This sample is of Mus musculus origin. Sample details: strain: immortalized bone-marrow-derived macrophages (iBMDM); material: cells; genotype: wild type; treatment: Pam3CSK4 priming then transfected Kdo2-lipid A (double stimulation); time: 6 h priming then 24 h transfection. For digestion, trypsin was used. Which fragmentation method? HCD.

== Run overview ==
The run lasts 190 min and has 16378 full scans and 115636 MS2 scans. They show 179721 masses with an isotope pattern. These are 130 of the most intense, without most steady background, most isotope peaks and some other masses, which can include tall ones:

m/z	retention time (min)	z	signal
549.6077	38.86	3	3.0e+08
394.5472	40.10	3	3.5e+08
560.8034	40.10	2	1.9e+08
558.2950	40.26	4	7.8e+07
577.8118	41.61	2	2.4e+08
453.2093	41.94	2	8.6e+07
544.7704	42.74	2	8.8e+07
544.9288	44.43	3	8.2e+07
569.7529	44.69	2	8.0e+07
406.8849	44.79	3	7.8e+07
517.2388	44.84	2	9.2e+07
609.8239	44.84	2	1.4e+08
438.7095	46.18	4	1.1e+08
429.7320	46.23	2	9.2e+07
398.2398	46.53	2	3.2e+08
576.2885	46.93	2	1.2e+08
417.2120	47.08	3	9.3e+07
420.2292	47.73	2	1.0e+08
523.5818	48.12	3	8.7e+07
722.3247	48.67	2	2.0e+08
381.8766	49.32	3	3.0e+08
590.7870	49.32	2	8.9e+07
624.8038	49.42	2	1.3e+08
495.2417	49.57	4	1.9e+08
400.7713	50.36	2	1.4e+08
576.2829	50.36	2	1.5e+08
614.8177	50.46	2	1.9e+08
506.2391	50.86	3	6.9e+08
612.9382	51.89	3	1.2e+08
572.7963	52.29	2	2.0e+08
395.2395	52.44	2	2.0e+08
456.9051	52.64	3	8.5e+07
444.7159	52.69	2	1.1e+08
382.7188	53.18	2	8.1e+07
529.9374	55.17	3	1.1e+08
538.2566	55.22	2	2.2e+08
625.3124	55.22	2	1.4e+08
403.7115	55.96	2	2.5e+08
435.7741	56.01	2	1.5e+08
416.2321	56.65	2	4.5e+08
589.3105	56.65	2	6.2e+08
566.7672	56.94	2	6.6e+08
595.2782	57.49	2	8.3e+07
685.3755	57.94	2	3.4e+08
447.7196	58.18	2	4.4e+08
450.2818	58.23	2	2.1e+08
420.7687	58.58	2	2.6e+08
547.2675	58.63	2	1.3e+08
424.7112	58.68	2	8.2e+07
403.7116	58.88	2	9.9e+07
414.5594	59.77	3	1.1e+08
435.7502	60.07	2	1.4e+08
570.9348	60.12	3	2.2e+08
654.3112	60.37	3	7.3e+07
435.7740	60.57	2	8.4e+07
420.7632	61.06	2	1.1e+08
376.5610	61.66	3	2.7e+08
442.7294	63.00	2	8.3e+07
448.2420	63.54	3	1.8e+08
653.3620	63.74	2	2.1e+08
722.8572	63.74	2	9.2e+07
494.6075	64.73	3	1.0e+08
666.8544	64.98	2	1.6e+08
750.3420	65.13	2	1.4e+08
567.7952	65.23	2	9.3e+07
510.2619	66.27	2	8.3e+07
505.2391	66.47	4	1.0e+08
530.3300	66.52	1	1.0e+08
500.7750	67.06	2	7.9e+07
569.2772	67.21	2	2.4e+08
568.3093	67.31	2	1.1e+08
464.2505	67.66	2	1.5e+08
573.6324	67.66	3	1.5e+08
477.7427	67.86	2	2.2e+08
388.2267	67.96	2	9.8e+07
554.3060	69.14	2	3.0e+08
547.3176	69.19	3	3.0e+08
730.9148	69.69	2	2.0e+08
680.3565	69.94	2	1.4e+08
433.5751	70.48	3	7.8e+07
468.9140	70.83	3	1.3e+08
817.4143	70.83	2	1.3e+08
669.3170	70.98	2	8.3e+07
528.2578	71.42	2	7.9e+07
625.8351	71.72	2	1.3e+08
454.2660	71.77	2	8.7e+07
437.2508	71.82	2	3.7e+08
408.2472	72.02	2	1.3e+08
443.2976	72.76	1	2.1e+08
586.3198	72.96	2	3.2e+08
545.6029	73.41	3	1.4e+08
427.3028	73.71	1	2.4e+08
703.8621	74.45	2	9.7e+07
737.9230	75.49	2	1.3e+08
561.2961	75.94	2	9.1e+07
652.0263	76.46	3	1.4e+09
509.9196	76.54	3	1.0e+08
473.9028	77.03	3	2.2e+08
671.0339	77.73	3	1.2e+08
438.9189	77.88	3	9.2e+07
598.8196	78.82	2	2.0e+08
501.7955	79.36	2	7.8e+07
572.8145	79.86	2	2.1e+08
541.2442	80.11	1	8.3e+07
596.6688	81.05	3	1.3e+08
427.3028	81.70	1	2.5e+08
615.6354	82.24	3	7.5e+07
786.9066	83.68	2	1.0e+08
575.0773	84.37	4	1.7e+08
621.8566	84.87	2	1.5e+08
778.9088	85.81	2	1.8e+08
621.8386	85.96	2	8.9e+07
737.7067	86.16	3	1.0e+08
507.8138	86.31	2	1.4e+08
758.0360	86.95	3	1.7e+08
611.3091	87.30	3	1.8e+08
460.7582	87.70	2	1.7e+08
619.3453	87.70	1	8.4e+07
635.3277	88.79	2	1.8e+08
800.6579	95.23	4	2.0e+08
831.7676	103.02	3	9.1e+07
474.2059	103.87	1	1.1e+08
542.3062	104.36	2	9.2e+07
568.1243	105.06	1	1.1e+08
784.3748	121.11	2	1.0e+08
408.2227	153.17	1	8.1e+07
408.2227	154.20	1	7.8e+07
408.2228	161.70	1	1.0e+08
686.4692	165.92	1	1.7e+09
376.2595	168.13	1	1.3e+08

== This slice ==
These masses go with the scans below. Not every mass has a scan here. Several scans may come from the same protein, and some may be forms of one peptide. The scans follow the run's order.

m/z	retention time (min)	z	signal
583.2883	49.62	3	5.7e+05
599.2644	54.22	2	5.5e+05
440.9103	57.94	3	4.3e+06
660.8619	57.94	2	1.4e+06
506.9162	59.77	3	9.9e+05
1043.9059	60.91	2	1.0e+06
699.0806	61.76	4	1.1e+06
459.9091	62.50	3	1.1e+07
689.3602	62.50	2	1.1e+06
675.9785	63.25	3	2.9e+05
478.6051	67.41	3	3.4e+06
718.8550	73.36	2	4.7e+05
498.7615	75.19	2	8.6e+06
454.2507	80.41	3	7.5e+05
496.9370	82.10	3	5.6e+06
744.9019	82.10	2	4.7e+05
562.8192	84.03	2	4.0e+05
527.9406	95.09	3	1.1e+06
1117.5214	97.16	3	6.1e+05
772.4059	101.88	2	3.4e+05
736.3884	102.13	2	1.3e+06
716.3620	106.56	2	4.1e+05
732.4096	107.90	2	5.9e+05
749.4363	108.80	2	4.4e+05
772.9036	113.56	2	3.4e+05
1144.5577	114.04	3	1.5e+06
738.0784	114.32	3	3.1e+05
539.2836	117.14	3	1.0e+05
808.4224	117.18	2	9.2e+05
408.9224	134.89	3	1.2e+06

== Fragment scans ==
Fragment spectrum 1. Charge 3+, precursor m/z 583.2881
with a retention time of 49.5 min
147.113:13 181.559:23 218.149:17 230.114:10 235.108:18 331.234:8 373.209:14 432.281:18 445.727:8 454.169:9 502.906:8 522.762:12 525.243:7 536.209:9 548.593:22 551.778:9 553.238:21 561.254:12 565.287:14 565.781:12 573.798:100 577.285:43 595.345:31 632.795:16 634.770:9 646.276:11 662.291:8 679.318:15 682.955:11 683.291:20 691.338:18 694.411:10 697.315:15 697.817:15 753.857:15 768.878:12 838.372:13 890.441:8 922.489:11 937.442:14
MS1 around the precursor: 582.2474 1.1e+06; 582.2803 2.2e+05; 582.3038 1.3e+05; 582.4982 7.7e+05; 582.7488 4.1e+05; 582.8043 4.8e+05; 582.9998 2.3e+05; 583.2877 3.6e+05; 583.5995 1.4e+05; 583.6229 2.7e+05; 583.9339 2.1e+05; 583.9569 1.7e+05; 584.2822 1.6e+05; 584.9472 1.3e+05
Putative peptide: QILEENYGQK(cam)DPEK
Confidence: 0.20
Runners-up: QILEE(cam)NYGQKDPEK (0.10); QILEENYGQKD(cam)PEK (0.10)
Source protein: Farnesyl pyrophosphate synthase (Fdps, Q920E5), if the peptide is right
Ions assigned (first sequence):
577.285  precursor-H2O^3
632.795  y10^2
753.857  y12^2
679.318  b11-H2O^2
697.817  y11^2 iso1
697.315  y11^2
373.209  y3
147.113  y1
502.906  y12^3

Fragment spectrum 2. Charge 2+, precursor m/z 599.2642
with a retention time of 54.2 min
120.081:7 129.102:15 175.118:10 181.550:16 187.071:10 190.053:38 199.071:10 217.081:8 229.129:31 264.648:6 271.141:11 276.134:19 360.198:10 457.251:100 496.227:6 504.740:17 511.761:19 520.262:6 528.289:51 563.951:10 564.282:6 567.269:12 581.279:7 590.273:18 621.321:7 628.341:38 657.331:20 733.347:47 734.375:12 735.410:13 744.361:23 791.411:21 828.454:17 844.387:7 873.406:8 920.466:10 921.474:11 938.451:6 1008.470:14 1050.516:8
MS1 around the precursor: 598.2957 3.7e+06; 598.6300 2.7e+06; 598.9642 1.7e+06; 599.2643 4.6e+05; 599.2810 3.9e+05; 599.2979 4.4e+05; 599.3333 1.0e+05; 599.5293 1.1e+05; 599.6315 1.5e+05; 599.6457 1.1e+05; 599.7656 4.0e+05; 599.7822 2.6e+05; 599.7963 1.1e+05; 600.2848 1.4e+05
Putative peptide: (ac)-M(ox)FQGADSQAGK
Confidence: 0.60
Runners-up: none
Source protein: Jupiter microtubule associated homolog 2 (Jpt2, Q6PGH2), if the peptide is right
Ions assigned:
733.347  y8
190.053  b1
504.740  y10^2
129.102  y1-H2O
1008.470  y10
567.269  precursor-CH4SO^2
120.081  immonium F
844.387  y9-NH3
496.227  y10-NH3^2

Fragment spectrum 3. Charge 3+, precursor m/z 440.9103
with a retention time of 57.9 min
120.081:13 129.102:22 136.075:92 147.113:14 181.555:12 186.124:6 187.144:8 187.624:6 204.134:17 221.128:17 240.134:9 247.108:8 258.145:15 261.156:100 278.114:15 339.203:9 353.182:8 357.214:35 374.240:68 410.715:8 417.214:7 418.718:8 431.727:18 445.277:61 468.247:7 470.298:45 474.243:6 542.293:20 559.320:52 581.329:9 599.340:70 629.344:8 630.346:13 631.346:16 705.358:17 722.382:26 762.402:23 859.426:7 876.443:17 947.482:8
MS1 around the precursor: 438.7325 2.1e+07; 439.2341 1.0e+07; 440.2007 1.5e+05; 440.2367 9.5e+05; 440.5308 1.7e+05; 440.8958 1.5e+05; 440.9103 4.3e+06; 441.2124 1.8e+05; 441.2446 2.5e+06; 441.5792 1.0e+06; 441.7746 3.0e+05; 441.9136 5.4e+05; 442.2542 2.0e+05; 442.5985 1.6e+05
Putative peptide: KEVLEYNALGGK
Confidence: 0.99
Runners-up: none
Source protein: Farnesyl pyrophosphate synthase (Fdps, Q920E5)
Ions assigned:
261.156  y3
136.075  immonium Y
599.340  b5
374.240  y4
445.277  y5
559.320  y6
470.298  b4
357.214  b3
722.382  y7
762.402  b6
129.102  y1-H2O
542.293  y6-NH3
204.134  y2
705.358  y7-NH3
876.443  b7
258.145  b2
278.114  internal YN
147.113  y1
339.203  b3-H2O
240.134  b2-H2O
581.329  b5-H2O
947.482  b8
353.182  y7-NH3^2
417.214  y8-H2O^2
859.426  b7-NH3
474.243  b8^2
186.124  y2-H2O
187.624  y4^2

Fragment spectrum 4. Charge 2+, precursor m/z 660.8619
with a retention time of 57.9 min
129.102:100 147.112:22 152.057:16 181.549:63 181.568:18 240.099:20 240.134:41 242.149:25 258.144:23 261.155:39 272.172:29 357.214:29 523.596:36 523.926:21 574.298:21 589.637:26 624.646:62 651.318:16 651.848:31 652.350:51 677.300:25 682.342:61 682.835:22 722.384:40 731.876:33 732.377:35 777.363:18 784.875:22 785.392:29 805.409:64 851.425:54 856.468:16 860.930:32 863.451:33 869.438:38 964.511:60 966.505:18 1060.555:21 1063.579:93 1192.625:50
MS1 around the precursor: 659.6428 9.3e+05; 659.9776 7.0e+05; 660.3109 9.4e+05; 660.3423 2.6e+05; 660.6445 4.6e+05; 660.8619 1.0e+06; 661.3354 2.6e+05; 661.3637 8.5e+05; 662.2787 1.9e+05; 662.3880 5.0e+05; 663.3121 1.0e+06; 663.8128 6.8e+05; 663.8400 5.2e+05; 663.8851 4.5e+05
Same neutral mass as scan 3, at another charge and at about the same time. Shared peaks include scan 3's b2, b3, y1, y3 and y7.
Putative peptide: KEVLEYNALGGK
Confidence: 0.99
Runners-up: none
Source protein: Farnesyl pyrophosphate synthase (Fdps, Q920E5)
Ions assigned:
129.102  y1-H2O
1063.579  y10
964.511  y9
851.425  y8
652.350  precursor-NH3^2
1192.625  y11
240.134  b2-H2O
722.384  y7
261.155  y3
651.848  precursor-H2O^2
357.214  b3
242.149  internal ALG
258.144  b2
147.112  y1
1060.555  b9

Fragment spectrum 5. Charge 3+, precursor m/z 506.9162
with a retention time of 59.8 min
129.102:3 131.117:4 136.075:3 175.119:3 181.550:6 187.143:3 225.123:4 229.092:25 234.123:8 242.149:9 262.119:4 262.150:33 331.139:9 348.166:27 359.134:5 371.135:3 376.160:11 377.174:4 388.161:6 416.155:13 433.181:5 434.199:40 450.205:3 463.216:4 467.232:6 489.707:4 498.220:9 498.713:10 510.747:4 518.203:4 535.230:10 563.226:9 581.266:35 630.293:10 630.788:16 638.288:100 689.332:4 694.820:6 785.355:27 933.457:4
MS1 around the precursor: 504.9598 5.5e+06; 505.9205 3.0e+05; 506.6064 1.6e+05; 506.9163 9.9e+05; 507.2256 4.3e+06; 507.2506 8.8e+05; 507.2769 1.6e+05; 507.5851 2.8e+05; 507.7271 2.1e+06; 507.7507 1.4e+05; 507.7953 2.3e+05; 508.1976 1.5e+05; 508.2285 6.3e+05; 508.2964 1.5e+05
Putative peptide: LQQESPFSFHGNK
Confidence: 0.90
Runners-up: none
Source protein: Nuclear pore complex protein Nup50 (Nup50, Q9JIH2)
Ions assigned:
630.788  y11-NH3^2
630.293  y11-H2O^2
242.149  b2
467.232  y8^2
694.820  y12-NH3^2
689.332  y6
225.123  b2-NH3
510.747  y9^2
933.457  y8
129.102  y1-H2O
Probable second peptide in the scan: GGNFGFGDSR, charge 2, m/z 507.23; its peaks: y1 175.119, b3 229.092, y2 262.150, b4 376.160, y3 377.174, b5 433.181, y4 434.199, y5 581.266, y6 638.288, y7 785.355

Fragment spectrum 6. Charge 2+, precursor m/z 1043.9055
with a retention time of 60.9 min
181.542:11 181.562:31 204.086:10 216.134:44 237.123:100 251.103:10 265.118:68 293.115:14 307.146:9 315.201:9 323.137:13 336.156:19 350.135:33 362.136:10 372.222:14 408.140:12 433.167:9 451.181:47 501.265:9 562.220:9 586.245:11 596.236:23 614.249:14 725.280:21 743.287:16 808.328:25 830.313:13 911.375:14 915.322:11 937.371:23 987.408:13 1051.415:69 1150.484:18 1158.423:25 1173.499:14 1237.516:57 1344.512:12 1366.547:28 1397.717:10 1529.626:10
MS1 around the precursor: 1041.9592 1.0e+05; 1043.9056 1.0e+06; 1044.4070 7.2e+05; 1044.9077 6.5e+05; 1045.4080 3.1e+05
Putative peptide: TYADYESVNEC(cam)M(diox)EGVC(cam)K
Confidence: 0.85
Runners-up: none
Source protein: Enhancer of rudimentary homolog (Erh, P84089)
Ions assigned:
237.123  a2
265.118  b2
451.181  b4
350.135  internal YAD
1158.423  y9
596.236  b5-H2O
725.280  b6-H2O
336.156  b3
743.287  b6
614.249  b5
293.115  internal YE
911.375  b8-H2O
830.313  b7
408.140  internal DYE
1344.512  y11
915.322  y7
433.167  b4-H2O
307.146  y2

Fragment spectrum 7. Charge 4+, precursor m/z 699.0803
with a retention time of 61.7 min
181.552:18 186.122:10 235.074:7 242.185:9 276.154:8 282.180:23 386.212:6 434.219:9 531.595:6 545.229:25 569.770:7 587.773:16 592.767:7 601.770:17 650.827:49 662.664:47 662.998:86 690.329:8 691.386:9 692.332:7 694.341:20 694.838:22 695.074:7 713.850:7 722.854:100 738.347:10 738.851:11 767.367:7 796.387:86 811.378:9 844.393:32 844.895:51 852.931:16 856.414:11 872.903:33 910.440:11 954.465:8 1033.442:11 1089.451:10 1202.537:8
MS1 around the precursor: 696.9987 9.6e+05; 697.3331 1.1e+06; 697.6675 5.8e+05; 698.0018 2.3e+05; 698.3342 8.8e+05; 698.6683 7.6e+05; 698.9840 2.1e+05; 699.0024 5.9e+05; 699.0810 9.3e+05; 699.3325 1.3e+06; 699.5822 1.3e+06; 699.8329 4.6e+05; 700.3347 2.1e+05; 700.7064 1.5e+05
Putative peptide: SM(ox)KPPGGESSDLFGSPEEGISSSKPNR
Confidence: 0.90
Runners-up: none
Source protein: Jupiter microtubule associated homolog 2 (Jpt2, Q6PGH2)
Ions assigned:
722.854  y14^2
796.387  y15^2
650.827  y12^2
545.229  b11^2
694.838  y13^2 iso1
694.341  y13^2
601.770  b12^2
852.931  y16^2
910.440  y17^2
1089.451  b11
434.219  y12^3
1202.537  b12
713.850  y14-H2O^2
592.767  b12-H2O^2
235.074  b2
386.212  y3

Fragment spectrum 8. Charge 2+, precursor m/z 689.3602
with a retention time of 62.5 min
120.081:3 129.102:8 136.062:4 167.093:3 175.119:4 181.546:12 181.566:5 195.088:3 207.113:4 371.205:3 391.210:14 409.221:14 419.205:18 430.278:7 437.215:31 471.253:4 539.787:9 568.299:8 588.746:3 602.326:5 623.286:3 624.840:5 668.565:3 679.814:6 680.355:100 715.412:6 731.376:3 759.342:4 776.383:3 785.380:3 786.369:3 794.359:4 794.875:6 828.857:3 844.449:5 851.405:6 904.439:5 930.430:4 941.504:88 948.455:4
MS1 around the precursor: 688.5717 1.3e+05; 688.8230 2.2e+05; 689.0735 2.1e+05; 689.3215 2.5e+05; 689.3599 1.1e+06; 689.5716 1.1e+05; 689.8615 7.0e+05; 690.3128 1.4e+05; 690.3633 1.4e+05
Putative peptide: ELGHPEIGDAIAR
Confidence: 0.99
Runners-up: none
Source protein: Farnesyl pyrophosphate synthase (Fdps, Q920E5)
Ions assigned:
680.355  precursor-H2O^2
941.504  y9
437.215  b4
419.205  b4-H2O
409.221  a4
539.787  y10^2
568.299  y11^2
430.278  y4
715.412  y7
844.449  y8
602.326  y6
624.840  y12^2
471.253  y9^2
930.430  b9-H2O
175.119  y1
948.455  b9
167.093  internal GH-CO
195.088  internal GH

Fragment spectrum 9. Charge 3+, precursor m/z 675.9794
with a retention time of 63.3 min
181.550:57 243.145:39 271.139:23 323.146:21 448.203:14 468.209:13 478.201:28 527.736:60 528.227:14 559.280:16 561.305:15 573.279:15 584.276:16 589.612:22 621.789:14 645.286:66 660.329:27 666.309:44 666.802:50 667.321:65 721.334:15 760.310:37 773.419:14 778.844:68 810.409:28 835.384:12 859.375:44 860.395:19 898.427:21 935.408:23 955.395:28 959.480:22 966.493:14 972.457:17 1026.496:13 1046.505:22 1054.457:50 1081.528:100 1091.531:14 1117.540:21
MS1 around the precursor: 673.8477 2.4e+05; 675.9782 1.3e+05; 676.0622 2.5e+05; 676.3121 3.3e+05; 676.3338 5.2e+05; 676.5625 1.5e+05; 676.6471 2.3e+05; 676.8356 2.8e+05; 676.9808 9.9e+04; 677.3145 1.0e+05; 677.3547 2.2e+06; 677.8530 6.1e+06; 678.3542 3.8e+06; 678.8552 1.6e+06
Putative peptide: M(ox)AGVDHQAEVIVDPEDER
Confidence: 0.90
Runners-up: none
Source protein: Bystin (Bysl, O54825)
Ions assigned:
645.286  y5
527.736  b10^2
1054.457  b10
859.375  y7
760.310  y6
955.395  b9
478.201  b9^2
323.146  y5^2
972.457  y8
584.276  b11^2

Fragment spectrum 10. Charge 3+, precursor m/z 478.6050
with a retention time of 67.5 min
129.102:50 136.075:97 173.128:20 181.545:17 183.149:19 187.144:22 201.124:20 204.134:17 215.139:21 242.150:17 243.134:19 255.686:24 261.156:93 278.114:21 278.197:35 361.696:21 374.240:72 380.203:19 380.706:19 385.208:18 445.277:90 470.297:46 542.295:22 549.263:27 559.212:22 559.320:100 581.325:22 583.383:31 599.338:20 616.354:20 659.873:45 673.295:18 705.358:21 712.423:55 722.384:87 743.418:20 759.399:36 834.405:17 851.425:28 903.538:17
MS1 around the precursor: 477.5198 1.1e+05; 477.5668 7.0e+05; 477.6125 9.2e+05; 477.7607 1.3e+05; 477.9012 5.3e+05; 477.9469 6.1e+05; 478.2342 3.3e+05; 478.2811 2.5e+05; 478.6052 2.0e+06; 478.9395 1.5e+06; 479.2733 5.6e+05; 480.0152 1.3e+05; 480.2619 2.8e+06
Against scan 4, this peptide measures about 113.08 Da heavier. Shared peaks include that scan's y3, y7 and y8. Shifted by that mass: that scan's b3 to 470.297 (b4 here).
Putative peptide: LKEVLEYNALGGK
Confidence: 0.99
Runners-up: none
Source protein: Farnesyl pyrophosphate synthase (Fdps, Q920E5)
Ions assigned:
559.320  y6
136.075  immonium Y
261.156  y3
445.277  y5
722.384  y7
374.240  y4
712.423  b6
129.102  y1-H2O
470.297  b4
583.383  b5
851.425  y8
542.295  y6-NH3
278.114  internal YN
361.696  y7^2
705.358  y7-NH3
215.139  internal LE-CO
243.134  internal LE
242.150  internal ALG
834.405  y8-NH3
204.134  y2

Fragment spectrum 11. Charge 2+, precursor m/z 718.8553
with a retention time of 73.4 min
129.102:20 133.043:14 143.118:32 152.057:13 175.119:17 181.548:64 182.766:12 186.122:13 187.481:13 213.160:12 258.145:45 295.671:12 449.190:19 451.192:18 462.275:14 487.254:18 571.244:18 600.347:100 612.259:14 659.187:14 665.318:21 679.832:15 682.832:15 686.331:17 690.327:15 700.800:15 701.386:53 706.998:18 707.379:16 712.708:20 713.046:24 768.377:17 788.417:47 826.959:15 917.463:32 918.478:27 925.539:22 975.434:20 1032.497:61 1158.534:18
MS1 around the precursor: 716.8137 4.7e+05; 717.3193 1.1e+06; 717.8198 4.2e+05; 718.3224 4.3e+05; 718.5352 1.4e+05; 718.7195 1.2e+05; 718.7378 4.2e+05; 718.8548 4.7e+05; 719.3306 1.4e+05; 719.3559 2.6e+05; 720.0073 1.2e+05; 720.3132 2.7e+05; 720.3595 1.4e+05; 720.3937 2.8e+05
Putative peptide: SGIFDESTPVQTR
Confidence: 0.99
Runners-up: none
Source protein: Jupiter microtubule associated homolog 2 (Jpt2, Q6PGH2)
Ions assigned:
600.347  y5
1032.497  y9
701.386  y6
788.417  y7
258.145  b3
917.463  y8
175.119  y1

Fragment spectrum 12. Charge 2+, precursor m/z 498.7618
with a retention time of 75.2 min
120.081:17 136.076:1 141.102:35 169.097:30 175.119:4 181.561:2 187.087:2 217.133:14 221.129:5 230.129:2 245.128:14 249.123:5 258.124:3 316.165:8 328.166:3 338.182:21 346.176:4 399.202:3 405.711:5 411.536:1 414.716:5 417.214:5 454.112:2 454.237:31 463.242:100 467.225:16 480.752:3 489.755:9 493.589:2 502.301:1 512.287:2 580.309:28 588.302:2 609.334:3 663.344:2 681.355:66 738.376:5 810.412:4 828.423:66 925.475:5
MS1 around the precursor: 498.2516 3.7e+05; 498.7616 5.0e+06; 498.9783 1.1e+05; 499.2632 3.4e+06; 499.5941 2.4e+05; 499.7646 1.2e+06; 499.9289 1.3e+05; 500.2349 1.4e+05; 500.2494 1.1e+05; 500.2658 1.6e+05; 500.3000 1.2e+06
Putative peptide: APFTLEYR
Confidence: 0.99
Runners-up: none
Source protein: Inorganic pyrophosphatase (Ppa1, Q9D819)
Ions assigned:
463.242  y7^2
828.423  y6
681.355  y5
141.102  a2
454.237  y7-H2O^2
169.097  b2
580.309  y4
338.182  y2
120.081  immonium F
467.225  y3
245.128  internal PF
217.133  internal PF-CO
489.755  precursor-H2O^2
316.165  b3
249.123  internal FT
405.711  y6-H2O^2
925.475  y7
414.716  y6^2
221.129  internal FT-CO
417.214  b4
810.412  y6-H2O
346.176  internal PFT
175.119  y1
328.166  internal PFT-H2O
399.202  b4-H2O
588.302  internal PFTLE
663.344  y5-H2O
512.287  b5-H2O
136.076  immonium Y

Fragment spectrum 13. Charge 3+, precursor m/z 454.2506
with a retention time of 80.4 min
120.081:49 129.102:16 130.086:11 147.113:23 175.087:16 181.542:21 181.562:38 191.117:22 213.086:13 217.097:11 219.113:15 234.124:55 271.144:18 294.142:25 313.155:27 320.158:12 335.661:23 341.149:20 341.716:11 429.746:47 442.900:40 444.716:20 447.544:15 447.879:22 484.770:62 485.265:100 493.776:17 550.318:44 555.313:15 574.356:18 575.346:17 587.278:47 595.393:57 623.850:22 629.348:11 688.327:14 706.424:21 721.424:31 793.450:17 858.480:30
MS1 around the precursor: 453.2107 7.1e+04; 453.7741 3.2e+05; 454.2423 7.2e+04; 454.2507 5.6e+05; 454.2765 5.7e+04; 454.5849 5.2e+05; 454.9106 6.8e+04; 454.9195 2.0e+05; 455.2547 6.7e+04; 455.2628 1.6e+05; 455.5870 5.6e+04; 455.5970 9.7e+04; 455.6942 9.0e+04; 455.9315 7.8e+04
Putative peptide: NFIQHFSQIVK
Confidence: 0.99
Runners-up: none
Source protein: Farnesyl pyrophosphate synthase (Fdps, Q920E5)
Ions assigned:
485.265  y8-NH3^2
484.770  y8-H2O^2
234.124  a2
120.081  immonium F
429.746  y7^2
550.318  y9^2
721.424  y6
858.480  y7
147.113  y1
623.850  y10^2
574.356  y5
493.776  y8^2
129.102  y1-H2O
130.086  y1-NH3

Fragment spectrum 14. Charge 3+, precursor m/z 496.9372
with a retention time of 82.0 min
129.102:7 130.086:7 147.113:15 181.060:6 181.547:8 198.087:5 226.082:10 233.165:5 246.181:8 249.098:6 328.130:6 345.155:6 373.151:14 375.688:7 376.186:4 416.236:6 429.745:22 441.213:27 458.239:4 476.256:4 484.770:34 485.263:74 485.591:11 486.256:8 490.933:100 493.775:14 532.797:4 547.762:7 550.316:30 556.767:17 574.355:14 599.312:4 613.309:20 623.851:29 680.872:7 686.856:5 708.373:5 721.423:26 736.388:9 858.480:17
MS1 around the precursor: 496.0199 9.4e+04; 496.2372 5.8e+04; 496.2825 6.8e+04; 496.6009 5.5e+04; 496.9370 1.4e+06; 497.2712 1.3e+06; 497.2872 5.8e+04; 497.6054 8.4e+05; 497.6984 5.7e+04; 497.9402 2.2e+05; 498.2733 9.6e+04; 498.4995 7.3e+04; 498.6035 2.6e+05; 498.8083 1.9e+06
Relative to scan 13, the neutral mass is about 128.06 Da heavier. Recurring here: that scan's y1, y5, y6, y7, y7^2, y8^2, y9^2 and y10^2.
Putative peptide: QNFIQHFSQIVK
Confidence: 0.99
Runners-up: none
Source protein: Farnesyl pyrophosphate synthase (Fdps, Q920E5)
Ions assigned:
490.933  precursor-H2O^3
485.263  y8-NH3^2
484.770  y8-H2O^2
550.316  y9^2
623.851  y10^2
721.423  y6
429.745  y7^2
613.309  b5-H2O
858.480  y7
556.767  b9-H2O^2
147.113  y1
373.151  b3-NH3
574.355  y5
493.775  y8^2
226.082  b2-NH3
246.181  y2
680.872  y11^2
375.688  b6-H2O^2
129.102  y1-H2O
130.086  y1-NH3
416.236  y10^3

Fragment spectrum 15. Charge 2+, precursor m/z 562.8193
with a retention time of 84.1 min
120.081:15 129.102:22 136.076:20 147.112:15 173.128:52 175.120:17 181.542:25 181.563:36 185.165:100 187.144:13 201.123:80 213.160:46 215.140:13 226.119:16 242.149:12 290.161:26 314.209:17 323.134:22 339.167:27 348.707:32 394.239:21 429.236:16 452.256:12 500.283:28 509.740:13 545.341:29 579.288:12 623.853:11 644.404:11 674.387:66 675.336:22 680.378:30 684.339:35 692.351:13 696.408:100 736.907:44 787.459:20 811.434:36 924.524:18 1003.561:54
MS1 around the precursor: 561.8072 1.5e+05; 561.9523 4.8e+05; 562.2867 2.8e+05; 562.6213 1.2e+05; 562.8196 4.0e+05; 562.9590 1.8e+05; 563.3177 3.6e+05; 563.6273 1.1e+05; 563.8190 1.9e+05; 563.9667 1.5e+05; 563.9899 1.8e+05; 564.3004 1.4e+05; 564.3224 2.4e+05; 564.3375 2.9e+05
Putative peptide: SLLDPVPEVR
Confidence: 0.99
Runners-up: none
Source protein: Stalled ribosome sensor GCN1 (Gcn1, E9PVA8)
Ions assigned:
696.408  y6
201.123  b2
173.128  a2
811.434  y7
348.707  y6^2
500.283  y4
924.524  y8
314.209  b3
175.120  y1
429.236  b4

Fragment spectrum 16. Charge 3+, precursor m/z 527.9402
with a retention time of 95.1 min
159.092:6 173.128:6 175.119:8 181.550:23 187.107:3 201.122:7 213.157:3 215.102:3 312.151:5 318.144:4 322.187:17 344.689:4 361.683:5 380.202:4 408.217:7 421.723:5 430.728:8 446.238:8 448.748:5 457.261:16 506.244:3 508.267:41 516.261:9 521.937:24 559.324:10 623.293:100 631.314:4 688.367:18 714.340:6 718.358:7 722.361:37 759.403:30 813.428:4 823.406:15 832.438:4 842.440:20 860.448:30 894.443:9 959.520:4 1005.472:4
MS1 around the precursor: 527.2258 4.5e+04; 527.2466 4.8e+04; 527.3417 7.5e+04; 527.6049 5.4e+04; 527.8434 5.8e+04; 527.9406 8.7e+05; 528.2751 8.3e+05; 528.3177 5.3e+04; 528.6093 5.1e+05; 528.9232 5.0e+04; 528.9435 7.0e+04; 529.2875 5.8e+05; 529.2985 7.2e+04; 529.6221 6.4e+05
Putative peptide: KPGYLEATVDWFR
Confidence: 0.99
Runners-up: none
Source protein: Inorganic pyrophosphatase (Ppa1, Q9D819)
Ions assigned:
623.293  y4
508.267  y3
722.361  y5
759.403  b7
860.448  b8
521.937  precursor-H2O^3
842.440  b8-H2O
688.367  b6
322.187  y2
823.406  y6
559.324  b5
894.443  y7
446.238  b4
175.119  y1
430.728  b8^2
718.358  y12-H2O^2
201.122  internal TV
159.092  immonium W
173.128  internal TV-CO
312.151  y4^2
421.723  b8-H2O^2
361.683  y5^2
1005.472  y8-H2O
318.144  internal PGY
380.202  b7^2
344.689  b6^2
959.520  b9
215.102  internal VD
187.107  internal VD-CO

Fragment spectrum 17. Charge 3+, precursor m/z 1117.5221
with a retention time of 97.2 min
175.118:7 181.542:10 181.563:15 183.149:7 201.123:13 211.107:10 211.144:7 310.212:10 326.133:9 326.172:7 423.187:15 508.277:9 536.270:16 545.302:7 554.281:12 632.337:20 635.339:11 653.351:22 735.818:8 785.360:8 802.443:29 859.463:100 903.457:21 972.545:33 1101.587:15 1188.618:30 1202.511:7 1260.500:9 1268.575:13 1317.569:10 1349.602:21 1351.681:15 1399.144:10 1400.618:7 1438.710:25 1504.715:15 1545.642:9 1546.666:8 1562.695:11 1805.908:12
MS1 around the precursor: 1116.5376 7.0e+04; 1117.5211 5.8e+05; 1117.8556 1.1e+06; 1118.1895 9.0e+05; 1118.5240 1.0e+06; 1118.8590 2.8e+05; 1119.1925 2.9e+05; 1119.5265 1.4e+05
Putative peptide: EVDPLVYNM(ox)SHEDPGNVSYSEIGGLSEQIR
Confidence: 0.90
Runners-up: none
Source protein: 26S proteasome regulatory subunit 10B (Psmc6, P62334)
Ions assigned:
859.463  y8
972.545  y9
1188.618  y11
802.443  y7
1438.710  y13
653.351  b6
1349.602  y24^2
903.457  y17^2
632.337  y5
536.270  b5-H2O
1351.681  y12
423.187  b4-H2O
1101.587  y10
201.123  a2
554.281  b5
1805.908  y17
635.339  b6-H2O
1399.144  y25^2
211.107  b2-H2O
310.212  internal PLV
1545.642  b13
326.133  b3-H2O
326.172  internal DPL
175.118  y1
545.302  y4
211.144  internal PL
183.149  internal PL-CO

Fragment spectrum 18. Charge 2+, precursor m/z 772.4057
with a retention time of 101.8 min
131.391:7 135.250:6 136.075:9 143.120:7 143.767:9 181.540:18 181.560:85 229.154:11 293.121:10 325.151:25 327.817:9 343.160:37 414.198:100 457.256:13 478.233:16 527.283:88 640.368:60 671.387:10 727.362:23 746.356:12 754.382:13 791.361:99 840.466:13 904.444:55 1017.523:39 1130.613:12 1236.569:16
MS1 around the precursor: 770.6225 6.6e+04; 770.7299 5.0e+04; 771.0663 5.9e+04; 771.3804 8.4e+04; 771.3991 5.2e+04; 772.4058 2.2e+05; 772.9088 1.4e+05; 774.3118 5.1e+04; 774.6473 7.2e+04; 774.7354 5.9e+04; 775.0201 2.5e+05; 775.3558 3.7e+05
Putative peptide: (ac)-AASAALILPESPSM(ox)K
Confidence: 0.90
Runners-up: none
Source protein: COMM domain-containing protein 10 (Commd10, Q8JZY2)
Ions assigned:
414.198  b5
791.361  y7
527.283  b6
640.368  b7
904.444  y8
1017.523  y9
343.160  b4
325.151  b4-H2O
727.362  y7-CH4SO
478.233  y4
1130.613  y10

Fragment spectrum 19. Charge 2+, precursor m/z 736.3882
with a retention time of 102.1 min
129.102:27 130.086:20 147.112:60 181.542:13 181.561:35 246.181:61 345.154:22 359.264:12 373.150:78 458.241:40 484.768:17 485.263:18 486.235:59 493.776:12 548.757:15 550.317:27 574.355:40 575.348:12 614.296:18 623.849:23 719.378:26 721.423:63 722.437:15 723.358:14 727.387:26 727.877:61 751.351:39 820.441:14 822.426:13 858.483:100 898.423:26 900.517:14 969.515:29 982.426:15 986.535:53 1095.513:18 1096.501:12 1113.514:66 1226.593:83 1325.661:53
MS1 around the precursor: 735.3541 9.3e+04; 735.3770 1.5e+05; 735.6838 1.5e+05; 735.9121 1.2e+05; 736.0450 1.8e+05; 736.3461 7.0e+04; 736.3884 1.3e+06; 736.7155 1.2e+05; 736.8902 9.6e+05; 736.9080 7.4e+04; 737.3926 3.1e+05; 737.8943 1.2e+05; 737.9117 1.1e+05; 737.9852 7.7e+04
Compared with scan 14, the neutral mass is about 17.03 Da lighter. The peaks in common include scan 14's y1, y2, y5, y6, y7, y8^2, y9^2 and y10^2.
Putative peptide: (pyro)-QNFIQHFSQIVK
Confidence: 0.99
Runners-up: none
Source protein: Farnesyl pyrophosphate synthase (Fdps, Q920E5)
Ions assigned:
858.483  y7
1226.593  b10
373.150  b3
1113.514  b9
721.423  y6
246.181  y2
727.877  precursor-NH3^2
147.112  y1
486.235  b4
1325.661  b11
986.535  y8
574.355  y5
458.241  a4
751.351  b6
969.515  y8-NH3
550.317  y9^2
129.102  y1-H2O
727.387  precursor-H2O^2
898.423  b7
623.849  y10^2
345.154  a3
130.086  y1-NH3
614.296  b5
485.263  y8-NH3^2
484.768  y8-H2O^2
723.358  a6
493.776  y8^2
359.264  y3

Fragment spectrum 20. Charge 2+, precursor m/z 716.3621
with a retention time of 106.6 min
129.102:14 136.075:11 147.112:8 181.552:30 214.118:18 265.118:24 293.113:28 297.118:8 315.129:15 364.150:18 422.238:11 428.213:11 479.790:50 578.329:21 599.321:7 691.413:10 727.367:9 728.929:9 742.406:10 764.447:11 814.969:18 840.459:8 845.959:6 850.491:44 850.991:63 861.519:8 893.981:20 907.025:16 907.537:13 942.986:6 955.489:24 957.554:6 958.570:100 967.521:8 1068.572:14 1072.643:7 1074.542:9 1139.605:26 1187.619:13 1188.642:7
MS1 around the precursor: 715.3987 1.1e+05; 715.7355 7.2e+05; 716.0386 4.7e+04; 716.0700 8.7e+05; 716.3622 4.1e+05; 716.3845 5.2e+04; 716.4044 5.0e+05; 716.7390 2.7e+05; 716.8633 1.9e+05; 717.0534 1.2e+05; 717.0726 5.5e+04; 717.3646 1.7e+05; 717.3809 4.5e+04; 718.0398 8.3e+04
Putative peptide: YEALDLQSAFFK
Confidence: 0.99
Runners-up: none
Source protein: Farnesyl pyrophosphate synthase (Fdps, Q920E5)
Ions assigned:
293.113  b2
1139.605  y10
265.118  a2
955.489  y8
364.150  b3
1068.572  y9
129.102  y1-H2O
136.075  immonium Y
727.367  y6
147.112  y1
840.459  y7
599.321  y5

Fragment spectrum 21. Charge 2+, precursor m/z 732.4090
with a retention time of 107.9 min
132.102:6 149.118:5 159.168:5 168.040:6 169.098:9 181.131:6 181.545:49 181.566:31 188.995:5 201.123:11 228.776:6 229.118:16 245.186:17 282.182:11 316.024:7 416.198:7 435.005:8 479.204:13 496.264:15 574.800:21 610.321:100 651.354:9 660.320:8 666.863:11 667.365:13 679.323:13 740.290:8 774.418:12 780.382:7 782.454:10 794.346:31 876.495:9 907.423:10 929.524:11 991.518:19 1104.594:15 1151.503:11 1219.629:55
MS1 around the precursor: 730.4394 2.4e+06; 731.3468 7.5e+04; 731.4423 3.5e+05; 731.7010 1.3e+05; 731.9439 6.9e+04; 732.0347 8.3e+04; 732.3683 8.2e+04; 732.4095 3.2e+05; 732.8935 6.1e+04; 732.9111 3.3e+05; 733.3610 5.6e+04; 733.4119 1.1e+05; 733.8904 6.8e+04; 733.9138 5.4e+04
Putative peptide: APIASIHSVDLDLL
Confidence: 0.99
Runners-up: none
Source protein: Protein AF1q (Mllt11, P97783)
Ions assigned:
610.321  b12^2
1219.629  b12
991.518  b10
245.186  y2
229.118  internal DL
496.264  b10^2
667.365  b13^2 iso1
774.418  y7
282.182  b3
666.863  b13^2
201.123  internal SI
876.495  b9
169.098  b2
132.102  y1

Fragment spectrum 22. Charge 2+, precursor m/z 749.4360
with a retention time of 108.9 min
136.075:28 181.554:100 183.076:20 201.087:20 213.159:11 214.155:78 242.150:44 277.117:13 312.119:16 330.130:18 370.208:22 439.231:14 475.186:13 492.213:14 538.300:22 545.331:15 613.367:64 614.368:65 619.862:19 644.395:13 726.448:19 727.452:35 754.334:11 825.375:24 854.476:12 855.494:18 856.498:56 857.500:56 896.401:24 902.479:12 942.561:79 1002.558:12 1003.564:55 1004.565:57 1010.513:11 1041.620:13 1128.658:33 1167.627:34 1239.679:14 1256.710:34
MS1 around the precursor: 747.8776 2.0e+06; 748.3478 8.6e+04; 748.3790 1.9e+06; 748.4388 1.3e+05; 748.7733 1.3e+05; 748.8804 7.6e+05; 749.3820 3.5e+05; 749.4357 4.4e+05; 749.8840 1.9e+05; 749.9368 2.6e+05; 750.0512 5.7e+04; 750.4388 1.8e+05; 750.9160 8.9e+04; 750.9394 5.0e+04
Putative peptide: (cam)-ALQSVGQIVGEVLK
Confidence: 0.30
Runners-up: none
Source protein: 26S proteasome regulatory subunit 10B (Psmc6, P62334), if the peptide is right
Ions assigned:
942.561  y9
214.155  a2
242.150  b2
1256.710  y12
1128.658  y11
538.300  b5-H2O
370.208  b3
619.862  y12-H2O^2
545.331  y5
439.231  b4-H2O
1239.679  y12-NH3
644.395  y6
1041.620  y10
854.476  b8

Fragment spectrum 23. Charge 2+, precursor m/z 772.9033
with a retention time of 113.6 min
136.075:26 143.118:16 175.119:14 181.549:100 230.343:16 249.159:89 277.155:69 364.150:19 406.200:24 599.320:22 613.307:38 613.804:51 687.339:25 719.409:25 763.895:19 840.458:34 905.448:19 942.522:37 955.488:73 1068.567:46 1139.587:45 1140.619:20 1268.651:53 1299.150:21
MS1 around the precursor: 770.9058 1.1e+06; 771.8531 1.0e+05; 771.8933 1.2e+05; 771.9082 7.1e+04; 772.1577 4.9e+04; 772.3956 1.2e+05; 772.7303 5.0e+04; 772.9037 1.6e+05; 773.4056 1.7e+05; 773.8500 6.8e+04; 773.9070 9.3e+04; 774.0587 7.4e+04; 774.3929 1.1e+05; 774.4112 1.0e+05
Compared with scan 20, the neutral mass is about 113.08 Da heavier. The peaks in common include that scan's y5, y7, y8, y9 and y10. Moved by the same mass: that scan's b2 to 406.200 (b3 here).
Putative peptide: LYEALDLQSAFFK
Confidence: 0.99
Runners-up: none
Source protein: Farnesyl pyrophosphate synthase (Fdps, Q920E5)
Ions assigned:
249.159  a2
955.488  y8
277.155  b2
1268.651  y11
1068.567  y9
1139.587  y10
840.458  y7
136.075  immonium Y
687.339  b6-H2O
406.200  b3
599.320  y5
364.150  internal YEA
763.895  precursor-H2O^2

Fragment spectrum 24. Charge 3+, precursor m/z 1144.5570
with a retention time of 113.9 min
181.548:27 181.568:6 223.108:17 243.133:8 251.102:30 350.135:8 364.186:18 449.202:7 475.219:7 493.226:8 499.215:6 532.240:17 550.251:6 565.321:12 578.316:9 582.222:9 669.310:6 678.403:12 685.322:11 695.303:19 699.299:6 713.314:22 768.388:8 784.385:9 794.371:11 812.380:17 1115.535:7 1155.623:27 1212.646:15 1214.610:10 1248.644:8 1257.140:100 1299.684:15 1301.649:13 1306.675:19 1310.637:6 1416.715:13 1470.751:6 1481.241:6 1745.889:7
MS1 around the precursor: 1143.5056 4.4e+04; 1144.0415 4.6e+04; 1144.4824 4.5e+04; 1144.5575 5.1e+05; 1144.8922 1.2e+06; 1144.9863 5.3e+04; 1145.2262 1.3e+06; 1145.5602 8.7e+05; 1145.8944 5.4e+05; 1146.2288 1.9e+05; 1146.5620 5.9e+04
Putative peptide: SYIEGYVPSQADVAVFEAVSGPPPADLC(cam)H(ox)ALR
Confidence: 0.10
Runners-up: SYIEGYVP(ox)SQADVAVFEAVSGPPPADLC(cam)HALR (0.05); SYIEGYVPSQADVAVFEAVSGP(ox)PPADLC(cam)HALR (0.05); SYIEGYVPSQADVAVFEAVSGPP(ox)PADLC(cam)HALR (0.05)
Source protein: Elongation factor 1-beta (Eef1b, O70251), if the peptide is right
Ions assigned (first sequence):
251.102  b2
713.314  b6
695.303  b6-H2O
364.186  b3
532.240  b5-H2O
223.108  a2
812.380  b7
1301.649  y12-H2O
794.371  b7-H2O
685.322  a6
784.385  a7
493.226  b4
350.135  internal EGY
768.388  y6-NH3
449.202  internal EGYV
475.219  b4-H2O
1310.637  y25^2
550.251  b5
499.215  internal PSQAD

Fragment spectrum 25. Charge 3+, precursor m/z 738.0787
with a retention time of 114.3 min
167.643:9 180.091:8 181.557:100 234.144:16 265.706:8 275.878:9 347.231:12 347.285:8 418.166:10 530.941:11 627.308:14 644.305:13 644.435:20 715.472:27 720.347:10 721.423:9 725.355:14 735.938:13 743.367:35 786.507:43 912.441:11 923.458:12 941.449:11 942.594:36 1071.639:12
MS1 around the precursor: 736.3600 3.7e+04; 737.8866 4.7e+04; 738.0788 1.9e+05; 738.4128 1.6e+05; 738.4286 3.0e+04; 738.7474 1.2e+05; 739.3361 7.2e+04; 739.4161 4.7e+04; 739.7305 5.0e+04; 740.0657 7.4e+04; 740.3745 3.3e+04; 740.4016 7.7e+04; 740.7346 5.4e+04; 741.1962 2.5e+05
Putative peptide: AASQGTQVPTVTEGVAAALLLSK
Confidence: 0.90
Runners-up: none
Source protein: Stalled ribosome sensor GCN1 (Gcn1, E9PVA8)
Ions assigned:
786.507  y8
942.594  y10
743.367  b8
715.472  y7
644.435  y6
234.144  y2
725.355  b8-H2O
644.305  b7
1071.639  y11
923.458  b10-H2O
347.231  y3

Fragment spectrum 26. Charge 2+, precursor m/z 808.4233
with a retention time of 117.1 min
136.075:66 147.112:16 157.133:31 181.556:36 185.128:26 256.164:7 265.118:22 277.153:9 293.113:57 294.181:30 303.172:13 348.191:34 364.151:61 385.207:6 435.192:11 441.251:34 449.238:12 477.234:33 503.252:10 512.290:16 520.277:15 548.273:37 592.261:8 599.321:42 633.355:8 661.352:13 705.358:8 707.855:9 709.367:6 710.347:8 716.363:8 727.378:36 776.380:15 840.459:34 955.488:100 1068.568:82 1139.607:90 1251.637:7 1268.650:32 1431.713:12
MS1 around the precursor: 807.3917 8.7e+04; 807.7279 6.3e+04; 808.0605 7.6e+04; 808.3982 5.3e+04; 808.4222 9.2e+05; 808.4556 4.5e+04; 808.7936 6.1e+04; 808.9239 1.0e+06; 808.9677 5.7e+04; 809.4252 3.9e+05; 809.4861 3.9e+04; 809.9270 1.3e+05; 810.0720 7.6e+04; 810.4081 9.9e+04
Compared with scan 23, this peptide measures about 71.04 Da heavier. The peaks in common include that scan's y5, y7, y8, y9, y10 and y11. Moved by the same mass: scan 23's b2 to 348.191 (b3 here), b3 to 477.234 (b4 here).
Putative peptide: ALYEALDLQSAFFK
Confidence: 0.99
Runners-up: none
Source protein: Farnesyl pyrophosphate synthase (Fdps, Q920E5)
Ions assigned:
955.488  y8
1139.607  y10
1068.568  y9
136.075  immonium Y
364.151  internal YEA
293.113  internal YE
599.321  y5
548.273  b5
727.378  y6
840.459  y7
348.191  b3
441.251  y3
477.234  b4
1268.650  y11
157.133  a2
294.181  y2
185.128  b2
265.118  internal YE-CO
147.112  y1
512.290  y4
776.380  b7
520.277  a5
661.352  b6
449.238  a4
1431.713  y12
277.153  y2-NH3
710.347  y6-NH3
716.363  y12^2
709.367  y6-H2O

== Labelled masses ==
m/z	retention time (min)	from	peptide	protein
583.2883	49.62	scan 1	QILEENYGQK(cam)DPEK (only a guess)	Fdps, if the peptide is right
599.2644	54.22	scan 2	(ac)-M(ox)FQGADSQAGK (uncertain)	Jpt2, if the peptide is right
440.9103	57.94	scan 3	KEVLEYNALGGK	Fdps
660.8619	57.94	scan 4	KEVLEYNALGGK	Fdps
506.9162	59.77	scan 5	LQQESPFSFHGNK	Nup50
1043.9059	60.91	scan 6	TYADYESVNEC(cam)M(diox)EGVC(cam)K	Erh
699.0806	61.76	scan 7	SM(ox)KPPGGESSDLFGSPEEGISSSKPNR	Jpt2
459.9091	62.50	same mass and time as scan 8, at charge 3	ELGHPEIGDAIAR	Fdps
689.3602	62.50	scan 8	ELGHPEIGDAIAR	Fdps
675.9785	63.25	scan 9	M(ox)AGVDHQAEVIVDPEDER	Bysl
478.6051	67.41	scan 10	LKEVLEYNALGGK	Fdps
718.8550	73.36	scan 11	SGIFDESTPVQTR	Jpt2
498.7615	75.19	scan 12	APFTLEYR	Ppa1
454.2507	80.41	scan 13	NFIQHFSQIVK	Fdps
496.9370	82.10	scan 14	QNFIQHFSQIVK	Fdps
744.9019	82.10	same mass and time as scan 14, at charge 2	QNFIQHFSQIVK	Fdps
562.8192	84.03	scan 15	SLLDPVPEVR	Gcn1
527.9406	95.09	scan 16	KPGYLEATVDWFR	Ppa1
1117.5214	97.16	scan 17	EVDPLVYNM(ox)SHEDPGNVSYSEIGGLSEQIR	Psmc6
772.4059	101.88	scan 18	(ac)-AASAALILPESPSM(ox)K	Commd10
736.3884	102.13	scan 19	(pyro)-QNFIQHFSQIVK	Fdps
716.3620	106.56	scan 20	YEALDLQSAFFK	Fdps
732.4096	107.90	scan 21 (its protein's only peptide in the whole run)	APIASIHSVDLDLL	Mllt11 (rests on one peptide)
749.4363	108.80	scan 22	(cam)-ALQSVGQIVGEVLK (only a guess)	Psmc6, if the peptide is right
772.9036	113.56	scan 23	LYEALDLQSAFFK	Fdps
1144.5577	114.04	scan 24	SYIEGYVPSQADVAVFEAVSGPPPADLC(cam)H(ox)ALR (only a guess)	Eef1b, if the peptide is right
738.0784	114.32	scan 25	AASQGTQVPTVTEGVAAALLLSK	Gcn1
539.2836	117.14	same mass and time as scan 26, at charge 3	ALYEALDLQSAFFK	Fdps
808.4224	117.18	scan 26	ALYEALDLQSAFFK	Fdps
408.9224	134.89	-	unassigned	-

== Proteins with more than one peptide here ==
- Scans 3, 4, 8, 10, 13, 14, 19, 20, 23 and 26: 8 peptides of Farnesyl pyrophosphate synthase (Fdps, Q920E5). These scans cover residues 15-26, 32-57 and 303-316 of its 353 residues. Scan 1 may belong here too.
- Scans 7 and 11: 2 peptides of Jupiter microtubule associated homolog 2 (Jpt2, Q6PGH2). These scans cover residues 16-42 and 69-81 of its 190 residues. Scan 2 may belong here too.
- Scans 12 and 16: 2 peptides of Inorganic pyrophosphatase (Ppa1, Q9D819). These scans cover residues 11-18 and 179-191 of its 289 residues.
- Scans 15 and 25: 2 peptides of Stalled ribosome sensor GCN1 (Gcn1, E9PVA8). These scans cover residues 476-498 and 1665-1674 of its 2671 residues.